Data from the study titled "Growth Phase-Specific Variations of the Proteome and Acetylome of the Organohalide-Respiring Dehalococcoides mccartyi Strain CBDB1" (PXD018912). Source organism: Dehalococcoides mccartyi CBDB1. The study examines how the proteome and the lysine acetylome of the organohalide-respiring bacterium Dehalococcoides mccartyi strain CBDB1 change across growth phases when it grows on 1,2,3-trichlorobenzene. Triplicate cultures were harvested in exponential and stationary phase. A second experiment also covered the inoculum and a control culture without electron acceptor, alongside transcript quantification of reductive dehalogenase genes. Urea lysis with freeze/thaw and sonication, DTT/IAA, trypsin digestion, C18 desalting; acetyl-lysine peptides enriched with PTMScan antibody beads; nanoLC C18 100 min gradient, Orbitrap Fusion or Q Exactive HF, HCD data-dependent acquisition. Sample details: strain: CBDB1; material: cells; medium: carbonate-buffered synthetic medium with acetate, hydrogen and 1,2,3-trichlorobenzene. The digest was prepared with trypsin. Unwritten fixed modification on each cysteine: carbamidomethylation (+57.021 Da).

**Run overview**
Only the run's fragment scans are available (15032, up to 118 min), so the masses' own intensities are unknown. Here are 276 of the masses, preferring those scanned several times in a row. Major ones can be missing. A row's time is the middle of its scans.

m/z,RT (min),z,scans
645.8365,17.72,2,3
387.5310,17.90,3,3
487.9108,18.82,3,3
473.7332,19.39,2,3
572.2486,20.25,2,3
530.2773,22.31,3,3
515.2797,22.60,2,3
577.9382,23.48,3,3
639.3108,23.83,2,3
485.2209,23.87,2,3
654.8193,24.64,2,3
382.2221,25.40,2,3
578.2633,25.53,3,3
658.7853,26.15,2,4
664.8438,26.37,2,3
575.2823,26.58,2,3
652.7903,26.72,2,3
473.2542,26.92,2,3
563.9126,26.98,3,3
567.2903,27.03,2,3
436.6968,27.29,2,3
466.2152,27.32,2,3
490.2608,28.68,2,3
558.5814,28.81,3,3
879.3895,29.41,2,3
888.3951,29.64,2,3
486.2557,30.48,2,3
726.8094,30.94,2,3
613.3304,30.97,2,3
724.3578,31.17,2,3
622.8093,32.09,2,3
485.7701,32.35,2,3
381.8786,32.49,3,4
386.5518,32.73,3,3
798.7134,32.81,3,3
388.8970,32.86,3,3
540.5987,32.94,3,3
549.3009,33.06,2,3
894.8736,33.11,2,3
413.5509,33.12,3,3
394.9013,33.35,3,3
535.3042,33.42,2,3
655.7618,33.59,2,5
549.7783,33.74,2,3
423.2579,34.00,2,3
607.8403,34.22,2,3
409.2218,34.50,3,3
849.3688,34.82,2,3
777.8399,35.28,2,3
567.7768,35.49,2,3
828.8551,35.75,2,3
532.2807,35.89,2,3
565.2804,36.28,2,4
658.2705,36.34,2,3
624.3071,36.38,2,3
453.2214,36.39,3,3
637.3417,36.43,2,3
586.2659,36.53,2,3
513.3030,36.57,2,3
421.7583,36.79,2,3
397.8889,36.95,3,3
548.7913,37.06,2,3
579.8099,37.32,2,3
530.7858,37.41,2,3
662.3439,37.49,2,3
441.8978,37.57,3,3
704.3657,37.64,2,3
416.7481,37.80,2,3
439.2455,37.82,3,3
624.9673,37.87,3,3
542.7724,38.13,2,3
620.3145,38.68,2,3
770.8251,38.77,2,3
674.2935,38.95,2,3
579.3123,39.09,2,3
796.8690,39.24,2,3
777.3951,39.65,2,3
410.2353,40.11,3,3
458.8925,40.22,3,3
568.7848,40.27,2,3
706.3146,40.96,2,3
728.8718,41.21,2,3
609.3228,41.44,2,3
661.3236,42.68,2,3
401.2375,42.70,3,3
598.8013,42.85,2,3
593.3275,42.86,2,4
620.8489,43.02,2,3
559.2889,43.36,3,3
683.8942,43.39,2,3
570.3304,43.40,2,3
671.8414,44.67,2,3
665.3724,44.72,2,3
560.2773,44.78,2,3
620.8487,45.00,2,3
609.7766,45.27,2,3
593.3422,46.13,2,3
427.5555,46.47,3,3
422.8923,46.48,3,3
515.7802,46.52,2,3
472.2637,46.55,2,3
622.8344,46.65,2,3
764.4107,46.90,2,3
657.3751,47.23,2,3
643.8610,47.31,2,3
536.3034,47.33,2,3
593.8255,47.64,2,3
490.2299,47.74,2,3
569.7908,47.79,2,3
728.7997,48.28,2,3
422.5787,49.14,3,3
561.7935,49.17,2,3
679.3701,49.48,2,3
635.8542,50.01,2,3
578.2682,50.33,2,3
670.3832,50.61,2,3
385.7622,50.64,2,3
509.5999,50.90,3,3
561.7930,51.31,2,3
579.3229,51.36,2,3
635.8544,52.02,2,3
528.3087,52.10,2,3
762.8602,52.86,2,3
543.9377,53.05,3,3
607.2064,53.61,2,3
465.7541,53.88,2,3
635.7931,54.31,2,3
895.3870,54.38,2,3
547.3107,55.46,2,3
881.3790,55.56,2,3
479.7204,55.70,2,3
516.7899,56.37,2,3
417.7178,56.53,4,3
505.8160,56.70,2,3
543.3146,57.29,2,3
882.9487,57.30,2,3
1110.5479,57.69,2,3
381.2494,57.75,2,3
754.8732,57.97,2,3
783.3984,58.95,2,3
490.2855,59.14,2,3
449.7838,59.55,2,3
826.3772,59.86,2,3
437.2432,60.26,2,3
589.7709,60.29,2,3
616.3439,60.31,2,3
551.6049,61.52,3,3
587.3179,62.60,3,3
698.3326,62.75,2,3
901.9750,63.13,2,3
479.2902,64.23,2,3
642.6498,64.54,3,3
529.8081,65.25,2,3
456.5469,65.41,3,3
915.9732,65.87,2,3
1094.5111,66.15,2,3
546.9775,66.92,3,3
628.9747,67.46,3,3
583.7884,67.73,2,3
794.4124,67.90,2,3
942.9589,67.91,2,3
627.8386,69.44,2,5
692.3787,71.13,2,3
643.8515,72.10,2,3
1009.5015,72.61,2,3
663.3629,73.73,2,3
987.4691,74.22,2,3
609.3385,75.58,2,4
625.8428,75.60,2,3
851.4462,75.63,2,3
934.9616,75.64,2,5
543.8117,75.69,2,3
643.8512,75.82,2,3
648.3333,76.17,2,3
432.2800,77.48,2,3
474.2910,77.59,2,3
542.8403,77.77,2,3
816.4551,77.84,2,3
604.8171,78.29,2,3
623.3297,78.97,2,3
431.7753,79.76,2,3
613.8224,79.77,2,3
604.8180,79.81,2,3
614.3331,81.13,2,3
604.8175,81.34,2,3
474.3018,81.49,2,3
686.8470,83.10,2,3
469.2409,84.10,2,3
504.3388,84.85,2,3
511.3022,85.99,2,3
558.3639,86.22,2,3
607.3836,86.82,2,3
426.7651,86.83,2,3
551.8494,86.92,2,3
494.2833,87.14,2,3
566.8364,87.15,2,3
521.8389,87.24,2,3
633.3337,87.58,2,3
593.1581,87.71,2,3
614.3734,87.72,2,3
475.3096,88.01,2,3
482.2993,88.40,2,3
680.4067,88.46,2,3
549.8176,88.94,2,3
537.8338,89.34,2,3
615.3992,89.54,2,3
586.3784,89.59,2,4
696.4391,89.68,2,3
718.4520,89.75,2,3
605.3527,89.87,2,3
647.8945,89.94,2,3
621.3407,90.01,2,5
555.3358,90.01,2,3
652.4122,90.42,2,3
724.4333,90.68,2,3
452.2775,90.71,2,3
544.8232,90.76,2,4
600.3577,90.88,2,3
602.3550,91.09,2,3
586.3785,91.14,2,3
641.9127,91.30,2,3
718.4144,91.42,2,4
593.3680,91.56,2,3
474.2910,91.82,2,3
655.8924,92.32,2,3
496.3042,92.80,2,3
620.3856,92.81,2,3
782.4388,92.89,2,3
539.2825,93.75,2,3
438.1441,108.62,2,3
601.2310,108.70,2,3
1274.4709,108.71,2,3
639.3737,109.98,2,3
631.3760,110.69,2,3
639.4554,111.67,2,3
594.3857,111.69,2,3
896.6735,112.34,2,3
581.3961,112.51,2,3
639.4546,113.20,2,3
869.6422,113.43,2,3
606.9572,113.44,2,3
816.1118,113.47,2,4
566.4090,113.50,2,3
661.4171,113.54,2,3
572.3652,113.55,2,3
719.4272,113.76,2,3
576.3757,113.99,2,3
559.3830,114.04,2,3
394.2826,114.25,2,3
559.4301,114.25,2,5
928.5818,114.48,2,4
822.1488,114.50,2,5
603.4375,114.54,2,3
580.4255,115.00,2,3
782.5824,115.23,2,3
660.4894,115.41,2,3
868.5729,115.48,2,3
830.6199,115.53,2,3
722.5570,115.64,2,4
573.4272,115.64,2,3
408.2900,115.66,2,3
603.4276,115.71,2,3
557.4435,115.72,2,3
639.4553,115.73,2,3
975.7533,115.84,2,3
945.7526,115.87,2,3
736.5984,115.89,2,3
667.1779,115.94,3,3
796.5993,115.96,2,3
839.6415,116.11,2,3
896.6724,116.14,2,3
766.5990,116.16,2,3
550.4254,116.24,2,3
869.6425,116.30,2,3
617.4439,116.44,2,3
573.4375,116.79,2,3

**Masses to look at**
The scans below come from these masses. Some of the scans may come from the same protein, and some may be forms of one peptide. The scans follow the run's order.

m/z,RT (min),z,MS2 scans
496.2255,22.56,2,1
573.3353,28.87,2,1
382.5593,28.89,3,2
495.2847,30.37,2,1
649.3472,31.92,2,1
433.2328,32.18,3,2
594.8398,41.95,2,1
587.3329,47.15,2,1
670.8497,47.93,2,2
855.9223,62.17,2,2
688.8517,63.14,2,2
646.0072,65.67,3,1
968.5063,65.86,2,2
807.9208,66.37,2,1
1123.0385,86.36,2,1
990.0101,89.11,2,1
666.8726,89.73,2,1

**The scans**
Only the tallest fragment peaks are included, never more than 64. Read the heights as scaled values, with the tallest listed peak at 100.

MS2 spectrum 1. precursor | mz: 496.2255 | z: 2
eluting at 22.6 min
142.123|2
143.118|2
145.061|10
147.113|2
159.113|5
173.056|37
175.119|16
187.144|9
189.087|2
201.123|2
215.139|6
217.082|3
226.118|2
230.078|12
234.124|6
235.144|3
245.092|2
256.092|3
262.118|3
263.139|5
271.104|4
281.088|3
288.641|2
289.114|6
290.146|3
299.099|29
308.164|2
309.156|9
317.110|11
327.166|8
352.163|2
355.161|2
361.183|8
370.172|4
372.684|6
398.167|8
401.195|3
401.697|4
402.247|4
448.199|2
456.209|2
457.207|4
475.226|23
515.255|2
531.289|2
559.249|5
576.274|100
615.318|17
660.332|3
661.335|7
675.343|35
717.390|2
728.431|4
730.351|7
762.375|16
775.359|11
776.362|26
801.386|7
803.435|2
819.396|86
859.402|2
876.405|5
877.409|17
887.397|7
Annotated peaks: 175.12 [y1 +R] | 290.15 [y2 +D] | 361.18 [y3 +A] | 475.23 [y4 +N] | 576.27 [y5 +T] | 288.64 [y5²⁺] | 675.34 [y6 +V] | 762.38 [y7 +S] | 819.40 [y8 +G] | 173.06 [b1 +[Carbamyl]-E] | 230.08 [b2 +G] | 317.11 [b3 +S] | 559.25 [y5-NH3] | 372.68 [y7-H2O²⁺] | 801.39 [y8-H2O] | 401.20 [y8-H2O²⁺] | 299.10 [b3-H2O] | 398.17 [b4-H2O] | 145.06 [a1] | 289.11 [a3] | 201.12 [int. VT]
Top candidate: [Carbamyl]-EGSVTNADR
Est. probability: 90%
Alternative assignments: n/a

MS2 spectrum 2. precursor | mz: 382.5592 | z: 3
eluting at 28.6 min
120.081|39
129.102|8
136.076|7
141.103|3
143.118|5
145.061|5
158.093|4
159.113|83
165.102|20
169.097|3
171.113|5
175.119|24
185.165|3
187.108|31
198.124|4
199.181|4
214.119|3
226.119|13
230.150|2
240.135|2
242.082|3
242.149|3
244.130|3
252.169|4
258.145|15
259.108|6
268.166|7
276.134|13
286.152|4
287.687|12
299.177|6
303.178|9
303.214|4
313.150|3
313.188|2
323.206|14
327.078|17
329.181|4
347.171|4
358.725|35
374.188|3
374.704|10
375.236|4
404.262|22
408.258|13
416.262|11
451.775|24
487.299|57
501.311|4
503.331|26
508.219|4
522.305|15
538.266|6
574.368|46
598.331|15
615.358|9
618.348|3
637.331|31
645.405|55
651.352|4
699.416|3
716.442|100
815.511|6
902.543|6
Annotated peaks: 175.12 [y1 +R] | 303.21 [y2 +K] | 404.26 [y3 +T] | 503.33 [y4 +V] | 252.17 [y4²⁺] | 574.37 [y5 +A] | 287.69 [y5²⁺] | 645.41 [y6 +A] | 323.21 [y6²⁺] | 716.44 [y7 +A] | 358.73 [y7²⁺] | 815.51 [y8 +V] | 408.26 [y8²⁺] | 902.54 [y9 +S] | 451.78 [y9²⁺] | 501.31 [y10²⁺ +V] | 145.06 [b2 +GS] | 244.13 [b3 +V] | 158.09 [y1-NH3] | 699.42 [y7-NH3] | 226.12 [b3-H2O] | 313.15 [b4-H2O] | 143.12 [int. VA-CO] | 159.11 [int. SV-CO] | 169.10 [int. SV-H2O] | 171.11 [int. VA] | 187.11 [int. SV] | 214.12 [int. AAA] | 230.15 [int. TK] | 240.14 [int. SVA-H2O] | 242.15 [int. VAA] | 258.15 [int. SVA] | 313.19 [int. VAAA] | 329.18 [int. SVAA]
Top candidate: GSVSVAAAVTKR
Est. probability: 99%
Alternative assignments: n/a
Probably mixed in: FQALGAR/2 at m/z 381.72, with 276.13 [b2] | 303.18 [y3] | 347.17 [b3] | 416.26 [y4] | 487.30 [y5] | 615.36 [y6]

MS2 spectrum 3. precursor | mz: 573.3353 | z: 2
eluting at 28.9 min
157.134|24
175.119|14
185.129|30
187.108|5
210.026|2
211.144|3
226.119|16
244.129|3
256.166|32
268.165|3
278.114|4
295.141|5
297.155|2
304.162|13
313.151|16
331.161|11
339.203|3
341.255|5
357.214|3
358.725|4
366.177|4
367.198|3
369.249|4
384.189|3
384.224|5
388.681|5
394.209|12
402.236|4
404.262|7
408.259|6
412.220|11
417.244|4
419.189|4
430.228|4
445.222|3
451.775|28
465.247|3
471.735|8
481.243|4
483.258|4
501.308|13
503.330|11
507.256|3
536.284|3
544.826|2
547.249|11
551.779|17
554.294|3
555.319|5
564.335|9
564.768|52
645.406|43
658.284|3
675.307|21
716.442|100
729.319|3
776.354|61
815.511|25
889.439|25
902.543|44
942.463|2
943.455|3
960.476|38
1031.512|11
Same neutral mass as scan 2, at another charge and at about the same time. Recurring here: that scan's y6, y7, y7²⁺, y8, y8²⁺, y9, y9²⁺ and y10²⁺.
Annotated peaks: 175.12 [y1 +R] | 404.26 [y3 +TK] | 503.33 [y4 +V] | 645.41 [y6 +AA] | 716.44 [y7 +A] | 358.73 [y7²⁺] | 815.51 [y8 +V] | 408.26 [y8²⁺] | 902.54 [y9 +S] | 451.78 [y9²⁺] | 501.31 [y10²⁺ +V] | 544.83 [y11²⁺ +S] | 244.13 [b3 +GSV] | 331.16 [b4 +S] | 430.23 [b5 +V] | 226.12 [b3-H2O] | 313.15 [b4-H2O] | 412.22 [b5-H2O] | 483.26 [b6-H2O] | 554.29 [b7-H2O] | 402.24 [a5] | 564.34 [prec-H2O²⁺] | 187.11 [int. SV] | 357.21 [int. VSVA]
Top candidate: GSVSVAAAVTKR
Est. probability: 99%
Alternative assignments: n/a
Probably mixed in: LAALTQQDER/2 at m/z 572.80, with 185.13 [b2] | 256.17 [b3] | 304.16 [y2] | 369.25 [b4] | 419.19 [y3] | 547.25 [y4] | 675.31 [y5] | 776.35 [y6] | 889.44 [y7] | 960.48 [y8] | 1031.51 [y9]

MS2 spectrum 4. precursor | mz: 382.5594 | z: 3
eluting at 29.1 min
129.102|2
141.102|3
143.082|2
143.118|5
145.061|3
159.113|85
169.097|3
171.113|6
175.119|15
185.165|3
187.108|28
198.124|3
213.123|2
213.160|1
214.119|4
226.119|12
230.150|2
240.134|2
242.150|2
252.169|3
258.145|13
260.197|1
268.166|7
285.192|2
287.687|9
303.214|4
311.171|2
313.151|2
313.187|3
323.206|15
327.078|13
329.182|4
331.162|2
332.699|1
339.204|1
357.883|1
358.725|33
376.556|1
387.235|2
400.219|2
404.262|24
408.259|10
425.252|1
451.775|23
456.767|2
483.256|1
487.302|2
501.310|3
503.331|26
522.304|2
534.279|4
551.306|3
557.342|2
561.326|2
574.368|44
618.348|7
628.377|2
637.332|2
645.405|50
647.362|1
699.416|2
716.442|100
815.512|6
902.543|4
The same neutral mass as scan 3, at another charge and at about the same time. Recurring here: that scan's y6, y7, y7²⁺, y8, y8²⁺, y9, y9²⁺ and y10²⁺.
Annotated peaks: 175.12 [y1 +R] | 303.21 [y2 +K] | 404.26 [y3 +T] | 503.33 [y4 +V] | 252.17 [y4²⁺] | 574.37 [y5 +A] | 287.69 [y5²⁺] | 645.41 [y6 +A] | 323.21 [y6²⁺] | 716.44 [y7 +A] | 358.73 [y7²⁺] | 815.51 [y8 +V] | 408.26 [y8²⁺] | 902.54 [y9 +S] | 451.78 [y9²⁺] | 501.31 [y10²⁺ +V] | 145.06 [b2 +GS] | 331.16 [b4 +VS] | 387.24 [y3-NH3] | 557.34 [y5-NH3] | 628.38 [y6-NH3] | 699.42 [y7-NH3] | 226.12 [b3-H2O] | 313.15 [b4-H2O] | 483.26 [b6-H2O] | 376.56 [prec-H2O³⁺] | 143.08 [int. AA] | 143.12 [int. VA-CO] | 159.11 [int. SV-CO] | 169.10 [int. SV-H2O] | 171.11 [int. VA] | 187.11 [int. SV] | 214.12 [int. AAA] | 230.15 [int. TK] | 240.13 [int. SVA-H2O] | 242.15 [int. VAA] | 258.15 [int. SVA] | 313.19 [int. VAAA] | 329.18 [int. SVAA]
Top candidate: GSVSVAAAVTKR
Est. probability: 99%
Alternative assignments: n/a

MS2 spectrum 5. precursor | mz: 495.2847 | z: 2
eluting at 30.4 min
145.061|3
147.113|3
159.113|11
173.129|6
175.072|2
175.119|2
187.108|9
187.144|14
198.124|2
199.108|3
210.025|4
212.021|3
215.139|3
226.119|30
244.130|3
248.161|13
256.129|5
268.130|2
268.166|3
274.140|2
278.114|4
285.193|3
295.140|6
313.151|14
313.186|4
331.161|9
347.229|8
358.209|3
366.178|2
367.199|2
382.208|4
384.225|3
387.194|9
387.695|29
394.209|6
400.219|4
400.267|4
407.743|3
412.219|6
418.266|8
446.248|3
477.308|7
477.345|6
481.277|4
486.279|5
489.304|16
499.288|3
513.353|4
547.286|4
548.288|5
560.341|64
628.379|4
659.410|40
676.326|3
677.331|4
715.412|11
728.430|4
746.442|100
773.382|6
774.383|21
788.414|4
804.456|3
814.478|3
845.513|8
Compared with scan 2, the neutral mass is about 156.10 Da lighter. The peaks in common include that scan's b2 and b3. Shifted by that mass: that scan's y2 to 147.11 (y1 here), y3 to 248.16 (y2 here), y4 to 347.23 (y3 here), y5 to 418.27 (y4 here), y6 to 489.30 (y5 here).
Annotated peaks: 147.11 [y1 +K] | 248.16 [y2 +T] | 347.23 [y3 +V] | 418.27 [y4 +A] | 489.30 [y5 +A] | 560.34 [y6 +A] | 659.41 [y7 +V] | 746.44 [y8 +S] | 845.51 [y9 +V] | 145.06 [b2 +GS] | 244.13 [b3 +V] | 331.16 [b4 +S] | 728.43 [y8-H2O] | 226.12 [b3-H2O] | 313.15 [b4-H2O] | 412.22 [b5-H2O] | 486.28 [prec-H2O²⁺] | 159.11 [int. SV-CO] | 187.11 [int. SV] | 256.13 [int. SVS-H2O] | 274.14 [int. SVS] | 313.19 [int. VAAA]
Top candidate: GSVSVAAAVTK
Est. probability: 99%
Alternative assignments: n/a

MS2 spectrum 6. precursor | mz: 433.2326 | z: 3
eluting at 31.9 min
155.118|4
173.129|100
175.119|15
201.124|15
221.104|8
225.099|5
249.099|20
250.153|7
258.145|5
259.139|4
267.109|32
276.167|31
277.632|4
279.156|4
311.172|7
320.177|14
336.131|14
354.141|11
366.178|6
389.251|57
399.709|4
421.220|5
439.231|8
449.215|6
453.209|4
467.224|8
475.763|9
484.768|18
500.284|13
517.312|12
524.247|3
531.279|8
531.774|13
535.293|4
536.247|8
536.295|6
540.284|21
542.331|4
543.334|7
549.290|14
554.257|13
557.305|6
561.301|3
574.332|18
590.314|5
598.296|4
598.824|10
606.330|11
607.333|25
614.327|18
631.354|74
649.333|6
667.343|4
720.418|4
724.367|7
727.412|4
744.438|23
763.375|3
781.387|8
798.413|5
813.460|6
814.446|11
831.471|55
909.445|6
Annotated peaks: 175.12 [y1 +R] | 276.17 [y2 +T] | 389.25 [y3 +L] | 517.31 [y4 +Q] | 574.33 [y5 +G] | 631.35 [y6 +G] | 744.44 [y7 +L] | 831.47 [y8 +S] | 484.77 [y9²⁺ +H] | 549.29 [y10²⁺ +E] | 598.82 [y11²⁺ +V] | 201.12 [b2 +TV] | 467.22 [b4 +EH] | 554.26 [b5 +S] | 277.63 [b5²⁺] | 667.34 [b6 +L] | 724.37 [b7 +G] | 781.39 [b8 +G] | 909.45 [b9 +Q] | 259.14 [y2-NH3] | 500.28 [y4-NH3] | 250.15 [y4-H2O²⁺] | 557.31 [y5-NH3] | 279.16 [y5-NH3²⁺] | 614.33 [y6-NH3] | 727.41 [y7-NH3] | 813.46 [y8-H2O] | 814.45 [y8-NH3] | 475.76 [y9-H2O²⁺] | 540.28 [y10-H2O²⁺] | 590.31 [y11-NH3²⁺] | 449.22 [b4-H2O] | 536.25 [b5-H2O] | 649.33 [b6-H2O] | 763.38 [b8-H2O] | 173.13 [a2] | 439.23 [a4] | 225.10 [int. HS] | 249.10 [int. EH-H2O] | 258.15 [int. SLG] | 267.11 [int. EH] | 336.13 [int. EHS-H2O] | 354.14 [int. EHS] | 366.18 [int. VEH] | 453.21 [int. VEHS]
Top candidate: TVEHSLGGQLTR
Est. probability: 99%
Alternative assignments: n/a

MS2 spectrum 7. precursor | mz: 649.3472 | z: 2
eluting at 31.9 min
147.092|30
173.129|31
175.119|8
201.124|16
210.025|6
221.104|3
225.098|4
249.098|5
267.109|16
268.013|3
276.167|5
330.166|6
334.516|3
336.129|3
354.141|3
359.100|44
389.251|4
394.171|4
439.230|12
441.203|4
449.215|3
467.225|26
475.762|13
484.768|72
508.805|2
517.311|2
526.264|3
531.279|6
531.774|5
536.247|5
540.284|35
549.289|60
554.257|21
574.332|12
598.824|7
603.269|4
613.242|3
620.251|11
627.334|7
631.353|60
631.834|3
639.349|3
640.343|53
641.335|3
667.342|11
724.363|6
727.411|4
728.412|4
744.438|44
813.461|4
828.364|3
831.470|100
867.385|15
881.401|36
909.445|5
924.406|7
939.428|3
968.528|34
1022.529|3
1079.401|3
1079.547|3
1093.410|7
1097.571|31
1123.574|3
Same neutral mass as scan 6, at another charge and at about the same time. Recurring here: that scan's y4, y5, y6, y7, y8, y9²⁺, y10²⁺ and y11²⁺.
Annotated peaks: 175.12 [y1 +R] | 276.17 [y2 +T] | 389.25 [y3 +L] | 517.31 [y4 +Q] | 574.33 [y5 +G] | 631.35 [y6 +G] | 744.44 [y7 +L] | 831.47 [y8 +S] | 968.53 [y9 +H] | 484.77 [y9²⁺] | 1097.57 [y10 +E] | 549.29 [y10²⁺] | 598.82 [y11²⁺ +V] | 201.12 [b2 +TV] | 330.17 [b3 +E] | 467.23 [b4 +H] | 554.26 [b5 +S] | 667.34 [b6 +L] | 724.36 [b7 +G] | 909.45 [b9 +GQ] | 1022.53 [b10 +L] | 1123.57 [b11 +T] | 727.41 [y7-NH3] | 813.46 [y8-H2O] | 475.76 [y9-H2O²⁺] | 540.28 [y10-H2O²⁺] | 449.22 [b4-H2O] | 536.25 [b5-H2O] | 173.13 [a2] | 439.23 [a4] | 526.26 [a5] | 639.35 [a6] | 640.34 [prec-H2O²⁺] | 225.10 [int. HS] | 249.10 [int. EH-H2O] | 267.11 [int. EH] | 336.13 [int. EHS-H2O] | 354.14 [int. EHS]
Top candidate: TVEHSLGGQLTR
Est. probability: 99%
Alternative assignments: n/a

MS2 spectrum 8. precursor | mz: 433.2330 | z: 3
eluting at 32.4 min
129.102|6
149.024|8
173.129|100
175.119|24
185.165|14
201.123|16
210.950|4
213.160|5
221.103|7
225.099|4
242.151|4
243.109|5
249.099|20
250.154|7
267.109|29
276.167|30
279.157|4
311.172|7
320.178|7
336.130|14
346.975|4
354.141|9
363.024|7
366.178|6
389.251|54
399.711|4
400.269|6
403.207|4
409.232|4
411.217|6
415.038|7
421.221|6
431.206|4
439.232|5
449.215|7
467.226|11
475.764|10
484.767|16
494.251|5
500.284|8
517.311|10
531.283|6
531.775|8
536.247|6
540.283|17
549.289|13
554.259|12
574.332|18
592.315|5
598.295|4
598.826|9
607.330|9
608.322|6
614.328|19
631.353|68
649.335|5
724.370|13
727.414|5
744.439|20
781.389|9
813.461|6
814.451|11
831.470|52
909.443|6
The same precursor as scan 6. The peaks in common include scan 6's y4, y5, y6, y7, y8, y9²⁺, y10²⁺ and y11²⁺.
Annotated peaks: 175.12 [y1 +R] | 276.17 [y2 +T] | 389.25 [y3 +L] | 517.31 [y4 +Q] | 574.33 [y5 +G] | 631.35 [y6 +G] | 744.44 [y7 +L] | 831.47 [y8 +S] | 484.77 [y9²⁺ +H] | 549.29 [y10²⁺ +E] | 598.83 [y11²⁺ +V] | 201.12 [b2 +TV] | 467.23 [b4 +EH] | 554.26 [b5 +S] | 724.37 [b7 +LG] | 781.39 [b8 +G] | 909.44 [b9 +Q] | 500.28 [y4-NH3] | 250.15 [y4-H2O²⁺] | 279.16 [y5-NH3²⁺] | 614.33 [y6-NH3] | 727.41 [y7-NH3] | 813.46 [y8-H2O] | 814.45 [y8-NH3] | 475.76 [y9-H2O²⁺] | 540.28 [y10-H2O²⁺] | 449.22 [b4-H2O] | 536.25 [b5-H2O] | 649.34 [b6-H2O] | 173.13 [a2] | 439.23 [a4] | 225.10 [int. HS] | 242.15 [int. QL] | 243.11 [int. GGQ] | 249.10 [int. EH-H2O] | 267.11 [int. EH] | 336.13 [int. EHS-H2O] | 354.14 [int. EHS] | 366.18 [int. VEH]
Top candidate: TVEHSLGGQLTR
Est. probability: 99%
Alternative assignments: n/a

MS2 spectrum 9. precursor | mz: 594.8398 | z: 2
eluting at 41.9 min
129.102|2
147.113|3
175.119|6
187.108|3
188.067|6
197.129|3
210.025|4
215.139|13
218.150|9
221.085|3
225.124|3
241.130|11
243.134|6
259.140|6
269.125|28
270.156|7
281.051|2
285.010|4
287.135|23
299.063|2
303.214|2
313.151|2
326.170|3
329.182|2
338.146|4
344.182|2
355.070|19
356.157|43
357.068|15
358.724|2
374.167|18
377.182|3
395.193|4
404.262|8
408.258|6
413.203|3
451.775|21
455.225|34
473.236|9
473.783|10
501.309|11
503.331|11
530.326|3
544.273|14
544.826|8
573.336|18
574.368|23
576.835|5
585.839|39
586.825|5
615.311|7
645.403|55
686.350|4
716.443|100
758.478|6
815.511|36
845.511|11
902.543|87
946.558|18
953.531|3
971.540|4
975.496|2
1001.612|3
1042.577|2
Against scan 4, this peptide measures about 43.01 Da heavier. Recurring here: scan 4's y6, y7, y7²⁺, y8, y8²⁺, y9, y9²⁺ and y10²⁺. Moved by the same mass: that scan's b2 to 188.07, b4 to 374.17.
Annotated peaks: 175.12 [y1 +R] | 303.21 [y2 +K] | 404.26 [y3 +T] | 503.33 [y4 +V] | 574.37 [y5 +A] | 645.40 [y6 +A] | 716.44 [y7 +A] | 358.72 [y7²⁺] | 815.51 [y8 +V] | 408.26 [y8²⁺] | 902.54 [y9 +S] | 451.78 [y9²⁺] | 1001.61 [y10 +V] | 501.31 [y10²⁺] | 544.83 [y11²⁺ +S] | 188.07 [b2 +[Carbamyl]-GS] | 287.14 [b3 +V] | 374.17 [b4 +S] | 473.24 [b5 +V] | 544.27 [b6 +A] | 615.31 [b7 +A] | 686.35 [b8 +A] | 269.13 [b3-H2O] | 356.16 [b4-H2O] | 455.23 [b5-H2O] | 259.14 [a3] | 585.84 [prec-H2O²⁺] | 187.11 [int. SV] | 329.18 [int. SVAA]
Top candidate: [Carbamyl]-GSVSVAAAVTKR
Est. probability: 90%
Alternative assignments: n/a

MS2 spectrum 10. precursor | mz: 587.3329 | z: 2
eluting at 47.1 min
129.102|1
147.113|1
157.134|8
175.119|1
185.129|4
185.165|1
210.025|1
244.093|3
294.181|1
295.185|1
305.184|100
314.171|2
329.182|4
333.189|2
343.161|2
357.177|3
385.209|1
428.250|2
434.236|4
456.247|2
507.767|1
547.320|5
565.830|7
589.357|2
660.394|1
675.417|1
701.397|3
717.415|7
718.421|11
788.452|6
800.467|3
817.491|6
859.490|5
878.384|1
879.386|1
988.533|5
Annotated peaks: 175.12 [y1 +R] | 333.19 [y3 +SA] | 434.24 [y4 +T] | 547.32 [y5 +L] | 718.42 [y6 +K[Carbamyl]] | 817.49 [y7 +V] | 244.09 [b3 +AGD] | 357.18 [b4 +I] | 456.25 [b5 +V] | 701.40 [y6-NH3] | 800.47 [y7-NH3] | 329.18 [a4] | 428.25 [a5]
Top candidate: AGDIVK[Carbamyl]LTSAR
Est. probability: 90%
Alternative assignments: n/a
Probably mixed in: ALEAAGATVEIK/2 at m/z 586.83, with 147.11 [y1] | 185.13 [b2] | 314.17 [b3] | 385.21 [b4] | 589.36 [y5] | 660.39 [y6] | 717.42 [y7] | 788.45 [y8] | 859.49 [y9] | 988.53 [y10]

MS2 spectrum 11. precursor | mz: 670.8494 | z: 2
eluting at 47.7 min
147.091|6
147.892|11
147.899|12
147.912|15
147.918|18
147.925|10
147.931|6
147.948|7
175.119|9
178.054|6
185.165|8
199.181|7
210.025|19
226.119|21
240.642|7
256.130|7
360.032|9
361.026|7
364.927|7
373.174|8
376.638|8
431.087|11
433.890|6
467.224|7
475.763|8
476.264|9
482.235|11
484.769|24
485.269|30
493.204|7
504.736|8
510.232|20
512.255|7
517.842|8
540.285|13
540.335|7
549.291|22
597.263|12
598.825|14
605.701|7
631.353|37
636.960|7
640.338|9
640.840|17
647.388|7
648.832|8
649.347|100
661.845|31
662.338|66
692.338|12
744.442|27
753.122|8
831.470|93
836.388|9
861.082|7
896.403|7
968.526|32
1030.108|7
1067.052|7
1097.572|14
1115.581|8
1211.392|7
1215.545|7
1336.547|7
Against scan 7, this peptide measures about 43.00 Da heavier. Shared peaks include that scan's y6, y7, y8, y9, y9²⁺, y10, y10²⁺ and y11²⁺. Shifted by that mass: scan 7's b3 to 373.17, b4 to 510.23, b5 to 597.26.
Annotated peaks: 175.12 [y1 +R] | 631.35 [y6] | 744.44 [y7 +L] | 831.47 [y8 +S] | 968.53 [y9 +H] | 484.77 [y9²⁺] | 1097.57 [y10 +E] | 549.29 [y10²⁺] | 598.83 [y11²⁺ +V] | 373.17 [b3 +[Carbamyl]-TVE] | 510.23 [b4 +H] | 597.26 [b5 +S] | 475.76 [y9-H2O²⁺] | 540.29 [y10-H2O²⁺] | 226.12 [b2-H2O] | 692.34 [b6-H2O] | 482.24 [a4] | 661.85 [prec-H2O²⁺] | 662.34 [prec-NH3²⁺] | 467.22 [int. EHSL] | 476.26 [y9-H2O²⁺ 13C] | 485.27 [y9²⁺ 13C]
Top candidate: [Carbamyl]-TVEHSLGGQLTR
Est. probability: 85%
Alternative assignments: another sequence or form [15%]

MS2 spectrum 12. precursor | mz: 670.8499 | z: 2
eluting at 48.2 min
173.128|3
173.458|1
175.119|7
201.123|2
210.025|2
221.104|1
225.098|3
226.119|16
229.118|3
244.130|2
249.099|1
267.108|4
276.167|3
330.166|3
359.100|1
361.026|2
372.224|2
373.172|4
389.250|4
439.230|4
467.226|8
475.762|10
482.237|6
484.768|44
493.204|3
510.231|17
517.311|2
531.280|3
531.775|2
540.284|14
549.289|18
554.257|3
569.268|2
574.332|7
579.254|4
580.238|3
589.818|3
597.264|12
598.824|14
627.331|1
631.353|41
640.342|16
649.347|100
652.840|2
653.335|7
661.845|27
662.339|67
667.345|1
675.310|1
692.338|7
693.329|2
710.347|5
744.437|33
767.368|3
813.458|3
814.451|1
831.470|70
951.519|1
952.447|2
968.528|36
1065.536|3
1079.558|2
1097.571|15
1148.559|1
Same precursor as scan 11. Shared peaks include scan 11's y6, y7, y8, y9, y9²⁺, y10, y10²⁺ and y11²⁺.
Annotated peaks: 175.12 [y1 +R] | 276.17 [y2 +T] | 389.25 [y3 +L] | 517.31 [y4 +Q] | 574.33 [y5 +G] | 631.35 [y6 +G] | 744.44 [y7 +L] | 831.47 [y8 +S] | 968.53 [y9 +H] | 484.77 [y9²⁺] | 1097.57 [y10 +E] | 549.29 [y10²⁺] | 598.82 [y11²⁺ +V] | 244.13 [b2 +[Carbamyl]-TV] | 373.17 [b3 +E] | 510.23 [b4 +H] | 597.26 [b5 +S] | 710.35 [b6 +L] | 767.37 [b7 +G] | 952.45 [b9 +GQ] | 1065.54 [b10 +L] | 372.22 [y3-NH3] | 813.46 [y8-H2O] | 475.76 [y9-H2O²⁺] | 1079.56 [y10-H2O] | 540.28 [y10-H2O²⁺] | 589.82 [y11-H2O²⁺] | 226.12 [b2-H2O] | 579.25 [b5-H2O] | 692.34 [b6-H2O] | 482.24 [a4] | 569.27 [a5] | 661.85 [prec-H2O²⁺] | 662.34 [prec-NH3²⁺] | 173.13 [int. SL-CO] | 201.12 [int. SL] | 225.10 [int. HS] | 229.12 [int. VE] | 249.10 [int. EH-H2O] | 267.11 [int. EH] | 467.23 [int. EHSL]
Top candidate: [Carbamyl]-TVEHSLGGQLTR
Est. probability: 85%
Alternative assignments: another sequence or form [15%]

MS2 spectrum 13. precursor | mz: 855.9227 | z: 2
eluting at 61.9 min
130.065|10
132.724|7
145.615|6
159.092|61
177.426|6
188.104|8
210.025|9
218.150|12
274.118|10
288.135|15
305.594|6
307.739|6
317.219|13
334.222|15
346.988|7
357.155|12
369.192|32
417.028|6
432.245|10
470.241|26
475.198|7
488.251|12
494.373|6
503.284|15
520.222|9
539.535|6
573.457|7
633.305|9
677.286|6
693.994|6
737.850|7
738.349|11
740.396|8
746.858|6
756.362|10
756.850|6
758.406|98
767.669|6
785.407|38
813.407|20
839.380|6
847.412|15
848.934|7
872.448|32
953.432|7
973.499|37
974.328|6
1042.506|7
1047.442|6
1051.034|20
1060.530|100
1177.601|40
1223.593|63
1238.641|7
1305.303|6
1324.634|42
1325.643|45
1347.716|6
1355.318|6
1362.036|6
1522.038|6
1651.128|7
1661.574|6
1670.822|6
Annotated peaks: 218.15 [y2 +AK] | 317.22 [y3 +V] | 432.25 [y4 +D] | 503.28 [y5 +A] | 758.41 [y8 +PSA] | 872.45 [y9 +N] | 973.50 [y10 +T] | 1060.53 [y11 +S] | 1223.59 [y12 +Y] | 1324.63 [y13 +T] | 488.25 [b4] | 738.35 [b6 +YS] | 953.43 [b8 +TN] | 740.40 [y8-H2O] | 1042.51 [y11-H2O] | 746.86 [y14-H2O²⁺] | 369.19 [b3-H2O] | 470.24 [b4-H2O] | 633.31 [b5-H2O] | 847.41 [prec-NH3²⁺] | 274.12 [int. SW] | 288.14 [int. WT] | 159.09 [Imm-W] | 1325.64 [y13 13C]
Top candidate: LSWTYSTNPSAADVAK
Est. probability: 99%
Alternative assignments: n/a

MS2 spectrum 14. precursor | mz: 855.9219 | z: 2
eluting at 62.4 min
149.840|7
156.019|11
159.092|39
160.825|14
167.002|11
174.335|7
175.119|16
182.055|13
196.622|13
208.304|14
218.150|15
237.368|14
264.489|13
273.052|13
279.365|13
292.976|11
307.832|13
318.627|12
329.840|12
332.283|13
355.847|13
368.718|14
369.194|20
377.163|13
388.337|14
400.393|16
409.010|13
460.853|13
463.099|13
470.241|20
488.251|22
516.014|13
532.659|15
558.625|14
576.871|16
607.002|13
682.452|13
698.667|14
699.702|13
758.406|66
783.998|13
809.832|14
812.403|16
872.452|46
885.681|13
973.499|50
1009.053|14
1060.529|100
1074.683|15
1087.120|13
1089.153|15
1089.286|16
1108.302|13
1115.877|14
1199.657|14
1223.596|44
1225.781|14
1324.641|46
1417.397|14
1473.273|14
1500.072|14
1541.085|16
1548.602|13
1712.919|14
The same precursor as scan 13. The peaks in common include that scan's b4, y2, y8, y9, y10, y11, y12 and y13.
Annotated peaks: 218.15 [y2 +AK] | 758.41 [y8] | 872.45 [y9 +N] | 973.50 [y10 +T] | 1060.53 [y11 +S] | 1223.60 [y12 +Y] | 1324.64 [y13 +T] | 488.25 [b4] | 369.19 [b3-H2O] | 470.24 [b4-H2O] | 159.09 [Imm-W]
Top candidate: LSWTYSTNPSAADVAK
Est. probability: 90%
Alternative assignments: n/a

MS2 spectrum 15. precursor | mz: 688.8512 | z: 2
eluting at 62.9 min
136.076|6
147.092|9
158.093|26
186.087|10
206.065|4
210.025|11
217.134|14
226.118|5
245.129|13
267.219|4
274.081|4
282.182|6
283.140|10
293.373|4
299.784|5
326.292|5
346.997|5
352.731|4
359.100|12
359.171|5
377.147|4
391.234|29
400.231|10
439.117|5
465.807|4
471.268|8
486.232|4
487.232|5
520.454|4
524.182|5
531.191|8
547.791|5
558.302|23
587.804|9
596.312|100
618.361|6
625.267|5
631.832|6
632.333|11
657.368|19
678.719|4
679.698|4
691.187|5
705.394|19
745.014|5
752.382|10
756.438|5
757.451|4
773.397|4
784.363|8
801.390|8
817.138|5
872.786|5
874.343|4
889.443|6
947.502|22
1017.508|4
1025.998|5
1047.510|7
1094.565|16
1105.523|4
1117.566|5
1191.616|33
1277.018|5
Annotated peaks: 391.23 [y3 +PFK] | 618.36 [y6 +GGL] | 705.39 [y7 +S] | 947.50 [y9 +NQ] | 1094.57 [y10 +F] | 547.79 [y10²⁺] | 1191.62 [y11 +P] | 596.31 [y11²⁺] | 631.83 [y12²⁺ +A] | 186.09 [b2 +NA] | 283.14 [b3 +P] | 587.80 [y11-NH3²⁺] | 158.09 [a2] | 217.13 [int. PF-CO] | 245.13 [int. PF] | 359.17 [int. PFN] | 487.23 [int. PFNQ]
Top candidate: NAPFNQSGGLPFK
Est. probability: 99%
Alternative assignments: n/a

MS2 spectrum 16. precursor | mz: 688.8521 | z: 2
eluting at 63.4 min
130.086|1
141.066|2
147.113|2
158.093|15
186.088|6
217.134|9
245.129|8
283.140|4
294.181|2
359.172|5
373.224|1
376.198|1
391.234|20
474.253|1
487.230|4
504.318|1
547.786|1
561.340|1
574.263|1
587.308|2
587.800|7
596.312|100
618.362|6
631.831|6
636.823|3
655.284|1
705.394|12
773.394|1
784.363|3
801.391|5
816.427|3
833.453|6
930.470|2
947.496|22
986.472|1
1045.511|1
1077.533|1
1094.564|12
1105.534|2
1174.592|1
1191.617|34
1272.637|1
The same precursor as scan 15. Recurring here: scan 15's y6, y7, y9, y10, y10²⁺, y11, y11²⁺ and y12²⁺.
Annotated peaks: 147.11 [y1 +K] | 294.18 [y2 +F] | 391.23 [y3 +P] | 504.32 [y4 +L] | 561.34 [y5 +G] | 618.36 [y6 +G] | 705.39 [y7 +S] | 833.45 [y8 +Q] | 947.50 [y9 +N] | 474.25 [y9²⁺] | 1094.56 [y10 +F] | 547.79 [y10²⁺] | 1191.62 [y11 +P] | 596.31 [y11²⁺] | 631.83 [y12²⁺ +A] | 186.09 [b2 +NA] | 283.14 [b3 +P] | 986.47 [b10] | 130.09 [y1-NH3] | 373.22 [y3-H2O] | 816.43 [y8-NH3] | 930.47 [y9-NH3] | 1077.53 [y10-NH3] | 1174.59 [y11-NH3] | 587.31 [y11-H2O²⁺] | 587.80 [y11-NH3²⁺] | 655.28 [b6-NH3] | 158.09 [a2] | 217.13 [int. PF-CO] | 245.13 [int. PF] | 359.17 [int. PFN] | 487.23 [int. PFNQ] | 574.26 [int. PFNQS]
Top candidate: NAPFNQSGGLPFK
Est. probability: 99%
Alternative assignments: n/a

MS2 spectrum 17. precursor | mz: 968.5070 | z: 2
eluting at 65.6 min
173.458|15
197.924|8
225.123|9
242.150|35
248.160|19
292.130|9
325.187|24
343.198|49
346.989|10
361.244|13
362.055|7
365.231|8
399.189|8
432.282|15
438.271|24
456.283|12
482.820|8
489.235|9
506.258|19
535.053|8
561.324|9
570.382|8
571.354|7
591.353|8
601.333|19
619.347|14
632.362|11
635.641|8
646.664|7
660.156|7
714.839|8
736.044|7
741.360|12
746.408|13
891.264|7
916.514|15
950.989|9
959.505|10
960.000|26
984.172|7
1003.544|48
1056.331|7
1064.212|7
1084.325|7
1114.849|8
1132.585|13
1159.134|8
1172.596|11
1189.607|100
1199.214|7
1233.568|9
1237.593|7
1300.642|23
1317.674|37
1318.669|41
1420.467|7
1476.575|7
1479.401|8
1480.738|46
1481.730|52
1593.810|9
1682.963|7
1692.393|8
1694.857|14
Annotated peaks: 248.16 [y2 +TK] | 361.24 [y3 +I] | 432.28 [y4 +A] | 561.32 [y5 +E] | 632.36 [y6 +A] | 746.41 [y7 +N] | 916.51 [y9 +GL] | 1003.54 [y10 +S] | 1132.59 [y11 +E] | 1189.61 [y12 +G] | 1317.67 [y13 +Q] | 1480.74 [y14 +Y] | 1593.81 [y15 +L] | 1694.86 [y16 +T] | 242.15 [b2 +LQ] | 343.20 [b3 +T] | 456.28 [b4 +L] | 619.35 [b5 +Y] | 1300.64 [y13-NH3] | 225.12 [b2-NH3] | 325.19 [b3-H2O] | 438.27 [b4-H2O] | 601.33 [b5-H2O] | 1172.60 [b11-H2O] | 591.35 [a5] | 959.51 [prec-H2O²⁺] | 960.00 [prec-NH3²⁺] | 292.13 [int. YQ] | 506.26 [int. QTLY] | 1318.67 [y13 13C] | 1481.73 [y14 13C]
Top candidate: LQTLYQGESGLNAEAITK
Est. probability: 99%
Alternative assignments: n/a

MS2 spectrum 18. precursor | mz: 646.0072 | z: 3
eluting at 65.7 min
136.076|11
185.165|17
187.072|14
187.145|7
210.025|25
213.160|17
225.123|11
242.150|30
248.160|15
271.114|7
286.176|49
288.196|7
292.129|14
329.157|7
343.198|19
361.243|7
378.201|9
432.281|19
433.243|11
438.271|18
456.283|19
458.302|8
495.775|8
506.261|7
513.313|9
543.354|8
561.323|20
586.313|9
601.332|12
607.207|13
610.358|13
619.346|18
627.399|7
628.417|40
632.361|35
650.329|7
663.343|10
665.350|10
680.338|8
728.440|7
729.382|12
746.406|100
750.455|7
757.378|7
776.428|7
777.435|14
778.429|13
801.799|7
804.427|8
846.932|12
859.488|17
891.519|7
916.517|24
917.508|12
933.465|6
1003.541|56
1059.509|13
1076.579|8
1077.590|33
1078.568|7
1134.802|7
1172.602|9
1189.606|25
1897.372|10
The same neutral mass as scan 17, at another charge and at about the same time. The peaks in common include that scan's y3, y4, y5, y6, y7, y9, y10 and y12.
Annotated peaks: 248.16 [y2 +TK] | 361.24 [y3 +I] | 432.28 [y4 +A] | 561.32 [y5 +E] | 632.36 [y6 +A] | 746.41 [y7 +N] | 859.49 [y8 +L] | 916.52 [y9 +G] | 1003.54 [y10 +S] | 1189.61 [y12 +GE] | 242.15 [b2 +LQ] | 343.20 [b3 +T] | 456.28 [b4 +L] | 619.35 [b5 +Y] | 804.43 [b7 +QG] | 933.47 [b8 +E] | 650.33 [y13-H2O²⁺] | 225.12 [b2-NH3] | 438.27 [b4-H2O] | 601.33 [b5-H2O] | 1059.51 [b10-H2O] | 1172.60 [b11-H2O] | 776.43 [a7] | 187.07 [int. GE] | 286.18 [int. AIT] | 292.13 [int. YQ] | 378.20 [int. TLY] | 506.26 [int. QTLY] | 136.08 [Imm-Y]
Top candidate: LQTLYQGESGLNAEAITK
Est. probability: 99%
Alternative assignments: n/a

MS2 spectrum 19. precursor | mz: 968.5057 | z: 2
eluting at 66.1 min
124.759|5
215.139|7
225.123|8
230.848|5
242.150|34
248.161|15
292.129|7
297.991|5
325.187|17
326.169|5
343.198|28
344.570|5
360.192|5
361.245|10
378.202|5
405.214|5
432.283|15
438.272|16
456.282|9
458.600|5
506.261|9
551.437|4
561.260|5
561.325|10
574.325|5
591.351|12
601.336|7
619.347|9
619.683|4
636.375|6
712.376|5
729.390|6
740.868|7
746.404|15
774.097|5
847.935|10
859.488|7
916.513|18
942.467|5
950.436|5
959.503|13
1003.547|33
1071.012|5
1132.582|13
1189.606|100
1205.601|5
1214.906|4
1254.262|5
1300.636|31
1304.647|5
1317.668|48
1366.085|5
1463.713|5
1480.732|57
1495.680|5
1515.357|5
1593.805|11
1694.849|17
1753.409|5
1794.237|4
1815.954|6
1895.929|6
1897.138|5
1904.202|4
The same precursor as scan 17. Shared peaks include that scan's y9, y10, y11, y12, y13, y14, y15 and y16.
Annotated peaks: 248.16 [y2 +TK] | 361.25 [y3 +I] | 432.28 [y4 +A] | 561.33 [y5 +E] | 746.40 [y7 +NA] | 859.49 [y8 +L] | 916.51 [y9 +G] | 1003.55 [y10 +S] | 1132.58 [y11 +E] | 1189.61 [y12 +G] | 1317.67 [y13 +Q] | 1480.73 [y14 +Y] | 740.87 [y14²⁺] | 1593.81 [y15 +L] | 1694.85 [y16 +T] | 847.94 [y16²⁺] | 242.15 [b2 +LQ] | 343.20 [b3 +T] | 456.28 [b4 +L] | 619.35 [b5 +Y] | 1304.65 [b12] | 1300.64 [y13-NH3] | 1463.71 [y14-NH3] | 225.12 [b2-NH3] | 325.19 [b3-H2O] | 326.17 [b3-NH3] | 438.27 [b4-H2O] | 601.34 [b5-H2O] | 729.39 [b6-H2O] | 591.35 [a5] | 959.50 [prec-H2O²⁺] | 215.14 [int. TL] | 292.13 [int. YQ] | 360.19 [int. TLY-H2O] | 378.20 [int. TLY] | 405.21 [int. LYQ] | 506.26 [int. QTLY]
Top candidate: LQTLYQGESGLNAEAITK
Est. probability: 99%
Alternative assignments: n/a

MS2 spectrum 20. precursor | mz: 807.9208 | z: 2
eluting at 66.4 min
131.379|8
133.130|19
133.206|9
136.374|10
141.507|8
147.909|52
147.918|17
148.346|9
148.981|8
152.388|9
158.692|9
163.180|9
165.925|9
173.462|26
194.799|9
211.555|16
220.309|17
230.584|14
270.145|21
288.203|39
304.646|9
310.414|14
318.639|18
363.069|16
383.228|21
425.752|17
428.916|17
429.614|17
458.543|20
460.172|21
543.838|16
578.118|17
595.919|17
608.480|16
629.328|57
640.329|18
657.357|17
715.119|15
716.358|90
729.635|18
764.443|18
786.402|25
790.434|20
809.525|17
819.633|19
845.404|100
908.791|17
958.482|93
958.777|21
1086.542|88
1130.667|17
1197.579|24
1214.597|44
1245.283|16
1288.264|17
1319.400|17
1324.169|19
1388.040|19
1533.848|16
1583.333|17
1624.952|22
Annotated peaks: 288.20 [y2 +LR] | 629.33 [y5 +PED] | 716.36 [y6 +S] | 845.40 [y7 +E] | 958.48 [y8 +L] | 1086.54 [y9 +Q] | 1214.60 [y10 +Q] | 657.36 [b6] | 1197.58 [y10-NH3] | 270.15 [b3-H2O] | 383.23 [b4-H2O] | 640.33 [b6-NH3]
Top candidate: ISSLQQLESPEDLR
Est. probability: 99%
Alternative assignments: n/a

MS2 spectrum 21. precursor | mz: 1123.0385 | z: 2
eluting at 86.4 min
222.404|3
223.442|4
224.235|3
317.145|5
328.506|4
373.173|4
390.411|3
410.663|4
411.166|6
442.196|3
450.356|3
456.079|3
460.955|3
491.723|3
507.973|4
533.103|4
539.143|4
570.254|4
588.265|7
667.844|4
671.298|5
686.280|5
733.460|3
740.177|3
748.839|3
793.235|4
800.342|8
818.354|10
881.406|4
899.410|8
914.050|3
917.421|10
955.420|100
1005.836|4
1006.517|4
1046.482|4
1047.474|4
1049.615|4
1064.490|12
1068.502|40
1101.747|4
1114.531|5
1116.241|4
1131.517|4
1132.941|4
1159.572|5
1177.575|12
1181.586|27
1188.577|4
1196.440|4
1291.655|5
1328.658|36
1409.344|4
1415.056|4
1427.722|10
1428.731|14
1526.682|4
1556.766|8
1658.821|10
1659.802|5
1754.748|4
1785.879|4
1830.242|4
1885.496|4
Annotated peaks: 686.28 [y5] | 955.42 [y8 +PTA] | 1068.50 [y9 +L] | 1181.59 [y10 +L] | 1328.66 [y11 +F] | 1427.72 [y12 +V] | 1556.77 [y13 +E] | 1785.88 [y15 +QT] | 373.17 [b4] | 588.27 [b6 +SQ] | 818.35 [b8 +TE] | 917.42 [b9 +V] | 1064.49 [b10 +F] | 1177.58 [b11 +L] | 442.20 [b5-H2O] | 570.25 [b6-H2O] | 671.30 [b7-H2O] | 800.34 [b8-H2O] | 899.41 [b9-H2O] | 1046.48 [b10-H2O] | 1159.57 [b11-H2O] | 1114.53 [prec-NH3²⁺] | 317.15 [int. TSQ] | 1428.73 [y12 13C]
Top candidate: DGVTSQTEVFLLPTACSYEK
Est. probability: 99%
Alternative assignments: n/a

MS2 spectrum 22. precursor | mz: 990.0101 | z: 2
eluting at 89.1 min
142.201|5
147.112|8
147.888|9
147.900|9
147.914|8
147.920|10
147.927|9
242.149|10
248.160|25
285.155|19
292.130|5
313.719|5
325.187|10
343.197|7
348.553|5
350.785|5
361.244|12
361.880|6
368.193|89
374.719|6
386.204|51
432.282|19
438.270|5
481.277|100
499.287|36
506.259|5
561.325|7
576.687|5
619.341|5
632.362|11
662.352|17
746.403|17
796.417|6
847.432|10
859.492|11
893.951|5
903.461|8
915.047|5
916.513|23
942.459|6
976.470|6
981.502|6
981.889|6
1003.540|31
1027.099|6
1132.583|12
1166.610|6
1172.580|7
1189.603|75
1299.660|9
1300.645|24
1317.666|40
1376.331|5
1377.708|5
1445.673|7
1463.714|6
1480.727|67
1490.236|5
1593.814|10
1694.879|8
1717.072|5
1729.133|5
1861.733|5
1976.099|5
Compared with scan 18, the neutral mass is about 43.01 Da heavier. Recurring here: that scan's y4, y5, y6, y7, y8, y9, y10 and y12. Moved by the same mass: that scan's b2 to 285.16, b3 to 386.20, b4 to 499.29, b5 to 662.35, b7 to 847.43.
Annotated peaks: 147.11 [y1 +K] | 248.16 [y2 +T] | 361.24 [y3 +I] | 432.28 [y4 +A] | 561.33 [y5 +E] | 632.36 [y6 +A] | 746.40 [y7 +N] | 859.49 [y8 +L] | 916.51 [y9 +G] | 1003.54 [y10 +S] | 1132.58 [y11 +E] | 1189.60 [y12 +G] | 1317.67 [y13 +Q] | 1480.73 [y14 +Y] | 1593.81 [y15 +L] | 285.16 [b2 +[Carbamyl]-LQ] | 386.20 [b3 +T] | 499.29 [b4 +L] | 662.35 [b5 +Y] | 847.43 [b7 +QG] | 976.47 [b8 +E] | 1172.58 [y12-NH3] | 1299.66 [y13-H2O] | 1300.65 [y13-NH3] | 1463.71 [y14-NH3] | 368.19 [b3-H2O] | 481.28 [b4-H2O] | 981.50 [prec-NH3²⁺] | 292.13 [int. YQ] | 325.19 [int. QTL-H2O] | 343.20 [int. QTL] | 506.26 [int. QTLY]
Top candidate: [Carbamyl]-LQTLYQGESGLNAEAITK
Est. probability: 90%
Alternative assignments: n/a

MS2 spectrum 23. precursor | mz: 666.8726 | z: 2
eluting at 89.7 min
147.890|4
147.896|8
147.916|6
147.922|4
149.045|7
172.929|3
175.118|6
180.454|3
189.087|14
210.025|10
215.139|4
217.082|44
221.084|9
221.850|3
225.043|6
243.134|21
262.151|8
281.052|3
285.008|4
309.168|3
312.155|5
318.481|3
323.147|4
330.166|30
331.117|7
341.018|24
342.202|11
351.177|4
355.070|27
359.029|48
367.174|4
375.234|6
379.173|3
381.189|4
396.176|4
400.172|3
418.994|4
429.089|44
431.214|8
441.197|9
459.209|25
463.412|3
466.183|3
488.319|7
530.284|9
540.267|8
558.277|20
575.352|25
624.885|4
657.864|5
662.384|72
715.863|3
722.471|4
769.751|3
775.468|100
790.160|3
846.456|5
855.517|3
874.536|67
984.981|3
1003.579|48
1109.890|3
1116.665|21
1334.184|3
Annotated peaks: 175.12 [y1 +R] | 262.15 [y2 +S] | 375.23 [y3 +L] | 488.32 [y4 +L] | 575.35 [y5 +S] | 662.38 [y6 +S] | 775.47 [y7 +I] | 874.54 [y8 +V] | 1003.58 [y9 +E] | 1116.67 [y10 +L] | 217.08 [b2 +SE] | 330.17 [b3 +L] | 459.21 [b4 +E] | 558.28 [b5 +V] | 312.16 [b3-H2O] | 441.20 [b4-H2O] | 540.27 [b5-H2O] | 189.09 [a2] | 431.21 [a4] | 530.28 [a5] | 657.86 [prec-H2O²⁺] | 215.14 [int. EL-CO] | 243.13 [int. EL] | 342.20 [int. LEV]
Top candidate: SELEVISSLLSR
Est. probability: 99%
Alternative assignments: n/a

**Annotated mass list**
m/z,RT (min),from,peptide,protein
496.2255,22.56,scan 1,[Carbamyl]-EGSVTNADR,fdnG
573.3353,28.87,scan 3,GSVSVAAAVTKR,fdnG
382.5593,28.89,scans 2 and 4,GSVSVAAAVTKR,fdnG
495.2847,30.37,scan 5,GSVSVAAAVTK,fdnG
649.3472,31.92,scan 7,TVEHSLGGQLTR,fdnG
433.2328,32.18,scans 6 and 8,TVEHSLGGQLTR,fdnG
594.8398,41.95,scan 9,[Carbamyl]-GSVSVAAAVTKR,fdnG
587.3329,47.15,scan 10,AGDIVK[Carbamyl]LTSAR,fdnG
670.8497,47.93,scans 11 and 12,[Carbamyl]-TVEHSLGGQLTR,fdnG
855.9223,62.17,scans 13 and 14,LSWTYSTNPSAADVAK,fdnG
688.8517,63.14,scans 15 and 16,NAPFNQSGGLPFK,fdnG
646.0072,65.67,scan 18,LQTLYQGESGLNAEAITK,fdnG
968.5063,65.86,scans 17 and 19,LQTLYQGESGLNAEAITK,fdnG
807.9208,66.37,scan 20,ISSLQQLESPEDLR,fdnG
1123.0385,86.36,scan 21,DGVTSQTEVFLLPTACSYEK,fdnG
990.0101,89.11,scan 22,[Carbamyl]-LQTLYQGESGLNAEAITK,fdnG
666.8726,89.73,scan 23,SELEVISSLLSR,fdnG

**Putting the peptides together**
- Scans 1, 2, 3, 4, 5, 6, 7, 8, 9, 10, 11, 12, 13, 14, 15, 16, 17, 18, 19, 20, 21, 22 and 23: 11 peptides of Formate dehydrogenase, major subunit (fdnG, A0A916KLL6). These scans cover residues 587-615, 632-677, 684-697, 780-792, 857-868 and 896-918 of its 993 residues.